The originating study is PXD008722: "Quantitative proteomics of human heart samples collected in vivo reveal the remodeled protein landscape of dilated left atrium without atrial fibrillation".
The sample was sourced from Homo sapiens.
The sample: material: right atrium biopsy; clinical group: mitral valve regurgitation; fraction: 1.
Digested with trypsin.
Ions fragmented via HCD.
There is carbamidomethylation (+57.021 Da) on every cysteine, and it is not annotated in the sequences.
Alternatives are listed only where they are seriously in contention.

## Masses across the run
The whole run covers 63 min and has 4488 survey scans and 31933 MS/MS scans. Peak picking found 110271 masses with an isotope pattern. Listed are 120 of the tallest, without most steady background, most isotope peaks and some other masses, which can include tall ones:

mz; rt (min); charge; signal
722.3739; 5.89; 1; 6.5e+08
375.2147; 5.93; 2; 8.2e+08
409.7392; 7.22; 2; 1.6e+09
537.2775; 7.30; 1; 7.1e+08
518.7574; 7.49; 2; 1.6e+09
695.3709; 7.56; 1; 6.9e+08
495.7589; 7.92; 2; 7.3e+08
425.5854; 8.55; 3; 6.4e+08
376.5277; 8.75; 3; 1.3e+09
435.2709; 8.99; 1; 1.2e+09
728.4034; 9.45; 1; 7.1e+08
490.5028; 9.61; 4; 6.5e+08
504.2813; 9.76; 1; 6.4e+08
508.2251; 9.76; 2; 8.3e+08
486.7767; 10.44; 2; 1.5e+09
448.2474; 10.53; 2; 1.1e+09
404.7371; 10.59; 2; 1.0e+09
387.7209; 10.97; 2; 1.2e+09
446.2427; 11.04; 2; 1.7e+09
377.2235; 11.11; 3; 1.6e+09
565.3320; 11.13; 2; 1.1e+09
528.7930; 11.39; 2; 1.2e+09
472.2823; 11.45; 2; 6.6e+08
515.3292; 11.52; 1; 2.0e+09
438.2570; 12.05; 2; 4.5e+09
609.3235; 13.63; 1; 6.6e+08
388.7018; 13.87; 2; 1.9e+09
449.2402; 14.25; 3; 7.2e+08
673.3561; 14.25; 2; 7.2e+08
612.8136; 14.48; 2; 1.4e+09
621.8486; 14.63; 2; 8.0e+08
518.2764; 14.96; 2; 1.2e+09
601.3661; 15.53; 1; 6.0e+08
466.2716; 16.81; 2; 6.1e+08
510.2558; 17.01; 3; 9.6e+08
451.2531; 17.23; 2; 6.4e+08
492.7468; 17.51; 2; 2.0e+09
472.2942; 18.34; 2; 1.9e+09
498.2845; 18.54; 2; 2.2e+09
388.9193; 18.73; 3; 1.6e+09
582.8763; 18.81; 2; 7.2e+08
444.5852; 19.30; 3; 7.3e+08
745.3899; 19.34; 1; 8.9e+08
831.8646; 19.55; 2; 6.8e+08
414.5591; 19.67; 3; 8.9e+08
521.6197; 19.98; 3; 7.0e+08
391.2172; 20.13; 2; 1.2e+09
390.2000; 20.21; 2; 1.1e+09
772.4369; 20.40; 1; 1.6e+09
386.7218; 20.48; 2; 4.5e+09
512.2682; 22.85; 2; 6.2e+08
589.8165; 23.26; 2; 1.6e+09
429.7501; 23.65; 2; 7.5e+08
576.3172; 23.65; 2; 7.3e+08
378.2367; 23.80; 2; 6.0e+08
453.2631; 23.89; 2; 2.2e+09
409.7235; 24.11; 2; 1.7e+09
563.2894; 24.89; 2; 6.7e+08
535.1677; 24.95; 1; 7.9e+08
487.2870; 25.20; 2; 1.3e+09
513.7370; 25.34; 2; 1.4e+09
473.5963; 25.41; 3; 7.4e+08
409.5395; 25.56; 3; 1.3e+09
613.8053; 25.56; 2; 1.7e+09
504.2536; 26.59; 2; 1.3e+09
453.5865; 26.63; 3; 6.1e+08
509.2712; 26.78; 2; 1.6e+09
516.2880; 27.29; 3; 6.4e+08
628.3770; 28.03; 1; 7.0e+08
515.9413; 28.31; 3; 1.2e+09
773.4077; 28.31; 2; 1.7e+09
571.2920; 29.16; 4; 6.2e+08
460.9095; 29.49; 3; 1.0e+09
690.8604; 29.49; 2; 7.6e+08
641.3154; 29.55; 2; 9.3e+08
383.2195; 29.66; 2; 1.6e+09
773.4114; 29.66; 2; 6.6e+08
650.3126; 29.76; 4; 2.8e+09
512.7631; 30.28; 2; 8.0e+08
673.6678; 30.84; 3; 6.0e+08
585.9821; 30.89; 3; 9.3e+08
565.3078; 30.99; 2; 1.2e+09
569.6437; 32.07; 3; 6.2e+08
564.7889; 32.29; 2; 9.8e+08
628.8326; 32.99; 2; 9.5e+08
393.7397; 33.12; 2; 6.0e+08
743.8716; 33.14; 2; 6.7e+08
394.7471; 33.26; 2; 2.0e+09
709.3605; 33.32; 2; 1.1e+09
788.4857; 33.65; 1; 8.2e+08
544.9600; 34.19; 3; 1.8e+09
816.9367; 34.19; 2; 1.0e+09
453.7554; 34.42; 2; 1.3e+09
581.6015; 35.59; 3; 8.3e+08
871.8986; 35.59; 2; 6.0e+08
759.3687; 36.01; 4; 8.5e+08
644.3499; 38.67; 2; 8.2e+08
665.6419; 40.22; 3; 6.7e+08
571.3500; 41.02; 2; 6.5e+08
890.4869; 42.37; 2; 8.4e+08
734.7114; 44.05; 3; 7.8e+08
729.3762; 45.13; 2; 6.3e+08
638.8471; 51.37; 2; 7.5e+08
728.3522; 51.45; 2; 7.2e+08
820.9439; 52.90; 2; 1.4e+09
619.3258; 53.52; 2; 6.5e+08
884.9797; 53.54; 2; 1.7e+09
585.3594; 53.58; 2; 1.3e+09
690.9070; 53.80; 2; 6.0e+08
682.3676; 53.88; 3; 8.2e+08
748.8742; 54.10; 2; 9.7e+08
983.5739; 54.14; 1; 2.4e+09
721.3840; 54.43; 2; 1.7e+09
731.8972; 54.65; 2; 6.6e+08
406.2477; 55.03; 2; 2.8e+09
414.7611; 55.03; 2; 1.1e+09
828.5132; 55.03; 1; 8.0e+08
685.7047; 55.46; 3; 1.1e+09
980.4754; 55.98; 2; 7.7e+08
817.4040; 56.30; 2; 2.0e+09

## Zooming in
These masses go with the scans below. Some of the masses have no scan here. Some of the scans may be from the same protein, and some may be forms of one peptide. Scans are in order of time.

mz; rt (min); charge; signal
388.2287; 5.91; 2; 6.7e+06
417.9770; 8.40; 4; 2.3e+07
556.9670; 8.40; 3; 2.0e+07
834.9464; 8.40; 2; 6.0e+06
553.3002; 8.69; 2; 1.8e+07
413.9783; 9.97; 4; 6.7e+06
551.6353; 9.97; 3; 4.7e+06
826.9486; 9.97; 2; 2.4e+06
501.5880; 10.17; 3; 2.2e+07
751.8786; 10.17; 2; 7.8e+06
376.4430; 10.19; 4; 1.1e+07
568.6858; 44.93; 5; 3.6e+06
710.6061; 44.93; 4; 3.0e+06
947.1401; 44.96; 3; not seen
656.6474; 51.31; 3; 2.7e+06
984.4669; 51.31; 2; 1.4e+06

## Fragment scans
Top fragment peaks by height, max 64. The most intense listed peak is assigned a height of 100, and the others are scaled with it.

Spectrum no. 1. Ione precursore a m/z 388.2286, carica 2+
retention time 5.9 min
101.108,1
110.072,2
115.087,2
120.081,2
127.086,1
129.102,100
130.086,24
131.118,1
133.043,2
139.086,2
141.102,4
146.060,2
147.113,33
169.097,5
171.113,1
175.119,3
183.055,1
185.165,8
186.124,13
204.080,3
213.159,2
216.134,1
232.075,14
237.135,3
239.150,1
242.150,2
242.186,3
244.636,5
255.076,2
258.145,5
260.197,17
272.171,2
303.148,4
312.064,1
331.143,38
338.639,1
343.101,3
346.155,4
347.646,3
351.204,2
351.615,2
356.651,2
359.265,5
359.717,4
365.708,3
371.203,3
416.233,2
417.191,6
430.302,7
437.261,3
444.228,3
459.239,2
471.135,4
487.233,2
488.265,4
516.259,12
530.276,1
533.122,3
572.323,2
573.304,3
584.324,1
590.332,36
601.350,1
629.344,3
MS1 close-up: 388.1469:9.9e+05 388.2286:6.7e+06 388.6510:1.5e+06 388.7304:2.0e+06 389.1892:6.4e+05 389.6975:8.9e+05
Labelled peaks: 147.113 y1 +K, 260.197 y2 +I, 359.265 y3 +V, 430.302 y4 +A, 590.332 y5 +C, 359.717 y6(2+) +K, 186.124 b2 +GK, 346.155 b3 +C, 417.191 b4 +A, 516.259 b5 +V, 629.344 b6 +I, 129.102 y1-H2O, 130.086 y1-NH3, 242.186 y2-H2O, 573.304 y5-NH3, 351.204 y6-NH3(2+), 169.097 b2-NH3, 488.265 a5, 601.350 a6, 331.143 CAV internal, 444.228 CAVI internal, 459.239 KCAV internal, 101.108 imm K, 133.043 imm C(cam)
Plausible peptides:
1) GKCAVIK, 99%

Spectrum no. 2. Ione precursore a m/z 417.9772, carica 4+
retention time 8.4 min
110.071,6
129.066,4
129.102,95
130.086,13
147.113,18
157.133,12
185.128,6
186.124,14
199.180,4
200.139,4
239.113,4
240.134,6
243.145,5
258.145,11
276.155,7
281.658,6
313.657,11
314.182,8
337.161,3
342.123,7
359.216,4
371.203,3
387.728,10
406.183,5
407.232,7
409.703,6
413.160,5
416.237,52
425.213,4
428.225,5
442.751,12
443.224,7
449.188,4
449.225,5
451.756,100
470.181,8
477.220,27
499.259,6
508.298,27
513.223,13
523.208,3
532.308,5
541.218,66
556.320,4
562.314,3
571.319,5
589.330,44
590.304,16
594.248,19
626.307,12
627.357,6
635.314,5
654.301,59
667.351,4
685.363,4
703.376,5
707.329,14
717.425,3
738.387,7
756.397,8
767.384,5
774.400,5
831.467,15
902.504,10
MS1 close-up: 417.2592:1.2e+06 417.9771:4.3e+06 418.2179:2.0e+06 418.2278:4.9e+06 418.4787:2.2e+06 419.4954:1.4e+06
Labelled peaks: 147.113 y1 +K, 276.155 y2 +E, 532.308 y5 +GAK, 589.330 y6 +G, 717.425 y7 +K, 359.216 y7(2+), 387.728 y8(2+) +G, 831.467 y9 +G, 416.237 y9(2+), 902.504 y10 +A, 451.756 y10(2+), 508.298 y11(2+) +I, 342.123 b3 +M(ox)GH, 413.160 b4 +A, 470.181 b5 +G, 541.218 b6 +A, 654.301 b7 +I, 767.384 b8 +I, 129.102 y1-H2O, 130.086 y1-NH3, 258.145 y2-H2O, 571.319 y6-H2O, 407.232 y9-H2O(2+), 442.751 y10-H2O(2+), 406.183 b5-CH4SO, 477.220 b6-CH4SO, 523.208 b6-H2O, 590.304 b7-CH4SO, 513.223 a6, 626.307 a7, 129.066 AG internal, 157.133 AI-CO internal, 185.128 AI internal, 186.124 GK internal, 200.139 AK internal, 243.145 GGK internal, 314.182 AGGK internal, 337.161 HAGA internal, 110.071 imm H
Plausible peptides:
1) M(ox)GHAGAIIAGGKGGAKEK, 99%

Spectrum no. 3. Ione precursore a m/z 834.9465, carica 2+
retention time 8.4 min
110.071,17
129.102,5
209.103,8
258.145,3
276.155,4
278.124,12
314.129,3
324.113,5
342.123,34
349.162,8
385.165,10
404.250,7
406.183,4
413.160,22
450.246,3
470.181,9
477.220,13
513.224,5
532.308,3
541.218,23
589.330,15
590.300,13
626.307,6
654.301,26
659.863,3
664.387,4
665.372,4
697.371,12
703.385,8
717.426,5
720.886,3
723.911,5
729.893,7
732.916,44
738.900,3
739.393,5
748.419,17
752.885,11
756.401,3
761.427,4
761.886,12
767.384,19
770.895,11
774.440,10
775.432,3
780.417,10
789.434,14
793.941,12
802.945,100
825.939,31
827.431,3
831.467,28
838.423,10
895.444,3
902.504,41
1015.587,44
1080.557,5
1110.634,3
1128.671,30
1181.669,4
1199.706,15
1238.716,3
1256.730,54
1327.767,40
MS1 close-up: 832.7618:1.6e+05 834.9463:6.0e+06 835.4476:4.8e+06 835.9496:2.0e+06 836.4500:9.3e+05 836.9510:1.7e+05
Same neutral mass as scan 2, in a different charge state and at about the same time. The peaks in common include that scan's b7, b8, y2, y5, y6, y7, y9 and y10.
Labelled peaks: 276.155 y2 +EK, 404.250 y3 +K, 532.308 y5 +GA, 589.330 y6 +G, 717.426 y7 +K, 774.440 y8 +G, 831.467 y9 +G, 902.504 y10 +A, 1015.587 y11 +I, 1128.671 y12 +I, 1199.706 y13 +A, 1256.730 y14 +G, 1327.767 y15 +A, 664.387 y15(2+), 732.916 y16(2+) +H, 761.427 y17(2+) +G, 342.123 b3 +M(ox)GH, 413.160 b4 +A, 470.181 b5 +G, 541.218 b6 +A, 654.301 b7 +I, 767.384 b8 +I, 838.423 b9 +A, 895.444 b10 +G, 1080.557 b12 +GK, 697.371 b16(2+), 761.886 b17(2+) +E, 129.102 y1-H2O, 258.145 y2-H2O, 1238.716 y14-H2O, 723.911 y16-H2O(2+), 278.124 b3-CH4SO, 324.113 b3-H2O, 349.162 b4-CH4SO, 406.183 b5-CH4SO, 477.220 b6-CH4SO, 590.300 b7-CH4SO, 703.385 b8-CH4SO, 752.885 b17-H2O(2+), 314.129 a3, 385.165 a4, 513.224 a6, 626.307 a7, 739.393 a8, 802.945 prec-CH4SO(2+), 825.939 prec-H2O(2+), 209.103 HA internal, 110.071 imm H
Plausible peptides:
1) M(ox)GHAGAIIAGGKGGAKEK, 99%

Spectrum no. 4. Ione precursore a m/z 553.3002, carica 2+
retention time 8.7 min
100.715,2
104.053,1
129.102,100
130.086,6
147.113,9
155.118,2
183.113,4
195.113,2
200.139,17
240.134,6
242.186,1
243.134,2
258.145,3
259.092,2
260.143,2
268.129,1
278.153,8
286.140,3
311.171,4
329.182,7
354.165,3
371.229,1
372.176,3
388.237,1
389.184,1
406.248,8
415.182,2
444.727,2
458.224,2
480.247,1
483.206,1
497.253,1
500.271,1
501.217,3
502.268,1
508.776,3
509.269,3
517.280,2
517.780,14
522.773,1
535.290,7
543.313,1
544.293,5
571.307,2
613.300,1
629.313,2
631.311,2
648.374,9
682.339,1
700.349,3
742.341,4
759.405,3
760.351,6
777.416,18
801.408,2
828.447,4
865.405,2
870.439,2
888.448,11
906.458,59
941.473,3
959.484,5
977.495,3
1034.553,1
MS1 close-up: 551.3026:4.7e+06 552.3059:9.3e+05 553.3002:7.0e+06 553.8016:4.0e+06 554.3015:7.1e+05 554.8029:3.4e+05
Labelled peaks: 147.113 y1 +K, 278.153 y2 +M, 406.248 y3 +K, 535.290 y4 +E, 648.374 y5 +L, 777.416 y6 +E, 906.458 y7 +E, 1034.553 y8 +K, 517.780 y8(2+), 200.139 b2 +AK, 329.182 b3 +E, 458.224 b4 +E, 571.307 b5 +L, 700.349 b6 +E, 828.447 b7 +K, 959.484 b8 +M, 480.247 b8(2+), 129.102 y1-H2O, 130.086 y1-NH3, 260.143 y2-H2O, 388.237 y3-H2O, 517.280 y4-H2O, 759.405 y6-H2O, 888.448 y7-H2O, 444.727 y7-H2O(2+), 508.776 y8-H2O(2+), 509.269 y8-NH3(2+), 183.113 b2-NH3, 311.171 b3-H2O, 682.339 b6-H2O, 941.473 b8-H2O, 543.313 a5, 544.293 prec-H2O(2+), 240.134 KE-H2O internal, 243.134 EL internal, 258.145 KE internal, 259.092 EE internal, 354.165 EEL-H2O internal, 371.229 LEK internal, 372.176 EEL internal, 389.184 EKM internal, 500.271 KEEL internal, 501.217 EELE internal, 502.268 LEKM internal, 104.053 imm M
Plausible peptides:
1) AKEELEKMK, 99%

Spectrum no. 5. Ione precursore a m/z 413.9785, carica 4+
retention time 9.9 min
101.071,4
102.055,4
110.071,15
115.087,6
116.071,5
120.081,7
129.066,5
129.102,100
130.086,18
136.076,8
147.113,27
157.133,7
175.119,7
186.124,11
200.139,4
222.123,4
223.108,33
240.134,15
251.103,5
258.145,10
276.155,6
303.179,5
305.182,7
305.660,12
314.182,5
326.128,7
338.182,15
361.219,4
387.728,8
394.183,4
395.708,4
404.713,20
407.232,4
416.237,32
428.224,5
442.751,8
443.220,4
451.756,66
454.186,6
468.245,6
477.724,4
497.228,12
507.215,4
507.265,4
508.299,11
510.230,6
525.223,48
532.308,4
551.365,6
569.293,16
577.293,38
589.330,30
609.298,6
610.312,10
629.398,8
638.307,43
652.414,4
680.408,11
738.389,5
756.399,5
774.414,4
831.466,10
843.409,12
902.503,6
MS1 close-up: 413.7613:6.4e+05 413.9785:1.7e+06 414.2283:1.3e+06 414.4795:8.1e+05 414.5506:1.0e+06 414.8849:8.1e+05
Compared with scan 3, the neutral mass is about 15.99 Da lighter. The peaks in common include scan 3's y2, y5, y6, y9 and y10. Shifted by that mass: that scan's b3 to 326.128, b5 to 454.186, b6 to 525.223, b7 to 638.307.
Labelled peaks: 147.113 y1 +K, 276.155 y2 +E, 532.308 y5 +GAK, 589.330 y6 +G, 387.728 y8(2+) +GK, 831.466 y9 +G, 416.237 y9(2+), 902.503 y10 +A, 451.756 y10(2+), 508.299 y11(2+) +I, 326.128 b3 +MGH, 454.186 b5 +AG, 525.223 b6 +A, 638.307 b7 +I, 129.102 y1-H2O, 130.086 y1-NH3, 258.145 y2-H2O, 407.232 y9-H2O(2+), 442.751 y10-H2O(2+), 507.215 b6-H2O, 497.228 a6, 610.312 a7, 101.071 AG-CO internal, 129.066 AG internal, 186.124 GK internal, 200.139 AK internal, 314.182 AGGK internal, 102.055 imm E, 110.071 imm H
Plausible peptides:
1) MGHAGAIIAGGKGGAKEK, 99%

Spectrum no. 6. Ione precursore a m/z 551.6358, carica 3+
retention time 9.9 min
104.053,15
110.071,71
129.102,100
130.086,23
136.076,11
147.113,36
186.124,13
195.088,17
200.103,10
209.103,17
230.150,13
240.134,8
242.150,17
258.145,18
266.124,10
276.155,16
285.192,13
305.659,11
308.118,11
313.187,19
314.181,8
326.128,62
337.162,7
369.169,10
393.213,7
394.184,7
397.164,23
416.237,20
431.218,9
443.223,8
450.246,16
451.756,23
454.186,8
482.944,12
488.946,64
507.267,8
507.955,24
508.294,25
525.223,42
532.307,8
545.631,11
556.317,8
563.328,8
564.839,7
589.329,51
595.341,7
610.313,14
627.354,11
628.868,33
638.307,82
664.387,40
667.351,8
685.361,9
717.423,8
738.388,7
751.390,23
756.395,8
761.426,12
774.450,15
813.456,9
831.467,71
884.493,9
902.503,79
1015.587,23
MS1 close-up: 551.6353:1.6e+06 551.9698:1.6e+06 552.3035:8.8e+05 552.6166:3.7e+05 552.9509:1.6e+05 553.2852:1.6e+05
Same neutral mass as scan 5, in a different charge state and at about the same time. Recurring here: scan 5's y2, y5, y6, y9, y9(2+), y10, y10(2+) and y11(2+).
Labelled peaks: 147.113 y1 +K, 276.155 y2 +E, 532.307 y5 +GAK, 589.329 y6 +G, 717.423 y7 +K, 774.450 y8 +G, 831.467 y9 +G, 416.237 y9(2+), 902.503 y10 +A, 451.756 y10(2+), 1015.587 y11 +I, 508.294 y11(2+), 564.839 y12(2+) +I, 628.868 y14(2+) +GA, 664.387 y15(2+) +A, 488.946 y16(3+) +H, 761.426 y17(2+) +G, 507.955 y17(3+), 326.128 b3 +MGH, 397.164 b4 +A, 454.186 b5 +G, 525.223 b6 +A, 638.307 b7 +I, 751.390 b8 +I, 129.102 y1-H2O, 130.086 y1-NH3, 258.145 y2-H2O, 813.456 y9-H2O, 884.493 y10-H2O, 308.118 b3-H2O, 431.218 b10-H2O(2+), 369.169 a4, 610.313 a7, 545.631 prec-H2O(3+), 186.124 GK internal, 195.088 GH internal, 200.103 AGA internal, 209.103 HA internal, 242.150 GAI internal, 266.124 GHA internal, 313.187 AGAI internal, 314.181 AGGK internal, 337.162 HAGA internal, 104.053 imm M, 110.071 imm H
Plausible peptides:
1) MGHAGAIIAGGKGGAKEK, 99%

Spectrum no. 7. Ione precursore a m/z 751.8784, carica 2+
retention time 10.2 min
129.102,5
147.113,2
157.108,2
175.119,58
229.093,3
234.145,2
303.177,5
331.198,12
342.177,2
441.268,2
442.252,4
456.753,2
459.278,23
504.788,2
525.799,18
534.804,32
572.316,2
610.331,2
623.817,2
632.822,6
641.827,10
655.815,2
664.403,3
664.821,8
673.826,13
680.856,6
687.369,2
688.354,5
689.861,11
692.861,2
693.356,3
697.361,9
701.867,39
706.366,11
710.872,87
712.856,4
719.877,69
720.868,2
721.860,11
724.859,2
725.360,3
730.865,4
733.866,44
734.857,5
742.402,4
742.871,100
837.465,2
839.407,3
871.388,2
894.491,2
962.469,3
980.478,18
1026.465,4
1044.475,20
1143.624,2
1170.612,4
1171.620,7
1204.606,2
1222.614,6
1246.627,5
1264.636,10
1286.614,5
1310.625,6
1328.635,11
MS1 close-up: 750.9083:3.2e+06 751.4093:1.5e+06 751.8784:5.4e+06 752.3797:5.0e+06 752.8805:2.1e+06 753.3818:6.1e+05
Labelled peaks: 175.119 y1 +R, 459.278 y3 +QR, 534.804 y9(2+), 1044.475 b10, 1328.635 b12 +QR, 664.821 b12(2+), 157.108 y1-H2O, 441.268 y3-H2O, 442.252 y3-NH3, 837.465 y7-H2O, 525.799 y9-H2O(2+), 697.361 b7-CH4SO, 980.478 b10-CH4SO, 1026.465 b10-H2O, 1264.636 b12-CH4SO, 1310.625 b12-H2O, 655.815 b12-H2O(2+), 719.877 prec-CH4SO(2+), 742.871 prec-H2O(2+)
Plausible peptides:
1) M(ox)TADGRLPADQRR, 85%

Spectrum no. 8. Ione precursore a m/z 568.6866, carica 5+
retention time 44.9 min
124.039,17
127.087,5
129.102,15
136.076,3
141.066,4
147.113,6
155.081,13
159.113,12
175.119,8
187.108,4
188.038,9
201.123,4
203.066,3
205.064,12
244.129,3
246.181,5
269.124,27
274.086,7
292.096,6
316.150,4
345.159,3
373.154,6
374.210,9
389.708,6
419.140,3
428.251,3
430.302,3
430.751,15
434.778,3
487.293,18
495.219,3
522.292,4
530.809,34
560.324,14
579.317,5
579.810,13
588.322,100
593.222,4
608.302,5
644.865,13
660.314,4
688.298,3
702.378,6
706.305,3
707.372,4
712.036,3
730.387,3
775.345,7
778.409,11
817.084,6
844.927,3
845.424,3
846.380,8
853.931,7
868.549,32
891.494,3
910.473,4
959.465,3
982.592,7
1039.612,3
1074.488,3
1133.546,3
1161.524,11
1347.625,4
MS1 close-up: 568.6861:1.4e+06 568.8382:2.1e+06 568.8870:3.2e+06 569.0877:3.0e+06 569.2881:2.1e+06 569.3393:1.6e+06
Labelled peaks: 175.119 y1 +R, 374.210 y6(2+), 430.751 y7(2+) +I, 487.293 y8(2+) +L, 530.809 y9(2+) +S, 588.322 y10(2+) +N(deam), 644.865 y11(2+) +L, 702.378 y12(2+) +D, 853.931 y15(2+) +STD, 910.473 y16(2+) +L, 712.036 y19(3+) +ADK, 817.084 y22(3+) +SDL, 205.064 b2 +GM(ox), 292.096 b3 +S, 593.222 b6 +VSD, 706.305 b7 +L, 1133.546 b11, 522.292 y4-NH3, 730.387 y6-NH3, 579.317 y10-H2O(2+), 579.810 y10-NH3(2+), 844.927 y15-H2O(2+), 845.424 y15-NH3(2+), 141.066 b2-CH4SO, 274.086 b3-H2O, 373.154 b4-H2O, 688.298 b7-H2O, 159.113 SV-CO internal, 187.108 SV internal, 201.123 LS internal, 203.066 SD internal, 244.129 DK internal, 316.150 SDL internal, 419.140 STDD internal, 428.251 LADK internal
Plausible peptides:
1) GM(ox)SVSDLADKLSTDDLN(deam)SLIAHAHRR, 98%

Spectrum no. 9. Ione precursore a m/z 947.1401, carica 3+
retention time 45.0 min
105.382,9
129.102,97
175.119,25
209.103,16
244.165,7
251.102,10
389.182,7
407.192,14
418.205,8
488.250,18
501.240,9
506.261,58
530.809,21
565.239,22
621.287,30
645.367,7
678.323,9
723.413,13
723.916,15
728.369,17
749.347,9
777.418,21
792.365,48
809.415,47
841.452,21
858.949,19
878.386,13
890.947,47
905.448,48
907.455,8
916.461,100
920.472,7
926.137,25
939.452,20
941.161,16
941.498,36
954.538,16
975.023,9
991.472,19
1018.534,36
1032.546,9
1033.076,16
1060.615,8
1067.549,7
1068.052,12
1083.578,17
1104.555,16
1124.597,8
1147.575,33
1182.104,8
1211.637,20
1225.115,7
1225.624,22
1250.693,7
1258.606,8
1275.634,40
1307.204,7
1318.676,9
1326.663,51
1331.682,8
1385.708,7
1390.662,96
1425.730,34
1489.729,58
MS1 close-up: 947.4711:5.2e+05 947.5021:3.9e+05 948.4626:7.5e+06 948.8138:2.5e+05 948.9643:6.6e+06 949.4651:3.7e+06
Labelled peaks: 175.119 y1 +R, 1060.615 y9, 530.809 y9(2+), 1067.549 y19(2+), 1225.115 y22(2+) +SDL, 1068.052 y19(2+) M+1
Plausible peptides:
1) GM(ox)SVSDLADKLSTDDLN(deam)SLIAHAHRR, 55%

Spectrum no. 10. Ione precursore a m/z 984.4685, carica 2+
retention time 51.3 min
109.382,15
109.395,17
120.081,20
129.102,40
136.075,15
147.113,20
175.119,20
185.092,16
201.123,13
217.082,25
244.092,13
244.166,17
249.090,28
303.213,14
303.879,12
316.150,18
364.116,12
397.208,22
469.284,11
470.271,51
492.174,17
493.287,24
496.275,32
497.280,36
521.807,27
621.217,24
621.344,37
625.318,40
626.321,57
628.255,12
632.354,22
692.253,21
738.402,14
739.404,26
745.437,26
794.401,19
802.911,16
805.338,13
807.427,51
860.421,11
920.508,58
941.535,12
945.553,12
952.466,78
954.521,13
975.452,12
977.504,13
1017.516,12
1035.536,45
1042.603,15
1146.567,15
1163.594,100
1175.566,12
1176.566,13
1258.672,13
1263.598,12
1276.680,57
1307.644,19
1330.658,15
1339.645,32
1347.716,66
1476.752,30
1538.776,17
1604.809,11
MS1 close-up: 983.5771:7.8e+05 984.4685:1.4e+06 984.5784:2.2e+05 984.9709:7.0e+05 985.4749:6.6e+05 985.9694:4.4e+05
Labelled peaks: 147.113 y1 +K, 303.213 y2 +R, 493.287 y3 +W(kyn), 621.344 y4 +Q, 807.427 y5 +W, 920.508 y6 +L, 1035.536 y7 +D, 1163.594 y8 +Q, 1276.680 y9 +I, 1347.716 y10 +A, 1476.752 y11 +E, 1604.809 y12 +Q, 802.911 y12(2+), 860.421 y13(2+) +D, 249.090 b2 +M(ox)T, 364.116 b3 +D, 492.174 b4 +Q, 621.217 b5 +E, 692.253 b6 +A, 805.338 b7 +I, 129.102 y1-H2O, 1017.516 y7-H2O, 1146.567 y8-NH3, 1258.672 y9-H2O, 794.401 y12-NH3(2+), 185.092 b2-CH4SO, 628.255 b6-CH4SO, 952.466 prec-CH4SO(2+), 975.452 prec-H2O(2+), 217.082 TD internal, 244.092 DQ internal
Plausible peptides:
1) M(ox)TDQEAIQDLWQW(kyn)RK, 90%

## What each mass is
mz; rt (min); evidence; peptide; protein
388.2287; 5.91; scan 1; GKCAVIK; PSMC3
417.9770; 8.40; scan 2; M(ox)GHAGAIIAGGKGGAKEK; SUCLG1
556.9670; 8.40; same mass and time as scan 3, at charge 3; M(ox)GHAGAIIAGGKGGAKEK; SUCLG1
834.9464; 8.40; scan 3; M(ox)GHAGAIIAGGKGGAKEK; SUCLG1
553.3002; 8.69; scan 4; AKEELEKMK; IMMT
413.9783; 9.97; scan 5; MGHAGAIIAGGKGGAKEK; SUCLG1
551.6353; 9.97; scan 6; MGHAGAIIAGGKGGAKEK; SUCLG1
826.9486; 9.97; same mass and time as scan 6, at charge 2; MGHAGAIIAGGKGGAKEK; SUCLG1
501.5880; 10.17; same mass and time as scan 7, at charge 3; M(ox)TADGRLPADQRR; SLC25A11
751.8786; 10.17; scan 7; M(ox)TADGRLPADQRR; SLC25A11
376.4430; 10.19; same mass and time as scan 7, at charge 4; M(ox)TADGRLPADQRR; SLC25A11
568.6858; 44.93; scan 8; GM(ox)SVSDLADKLSTDDLN(deam)SLIAHAHRR; IMMT
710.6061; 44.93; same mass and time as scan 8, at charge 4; GM(ox)SVSDLADKLSTDDLN(deam)SLIAHAHRR; IMMT
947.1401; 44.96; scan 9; GM(ox)SVSDLADKLSTDDLN(deam)SLIAHAHRR (uncertain); IMMT, if the peptide is right
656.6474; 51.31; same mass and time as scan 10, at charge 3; M(ox)TDQEAIQDLWQW(kyn)RK; NPM1
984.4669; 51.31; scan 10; M(ox)TDQEAIQDLWQW(kyn)RK; NPM1

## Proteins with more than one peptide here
- Scans 4 and 8: 2 peptides of MICOS complex subunit MIC60 (IMMT, Q16891). These scans cover residues 298-306 and 386-411 of its 758 residues. Scan 9 may belong here too.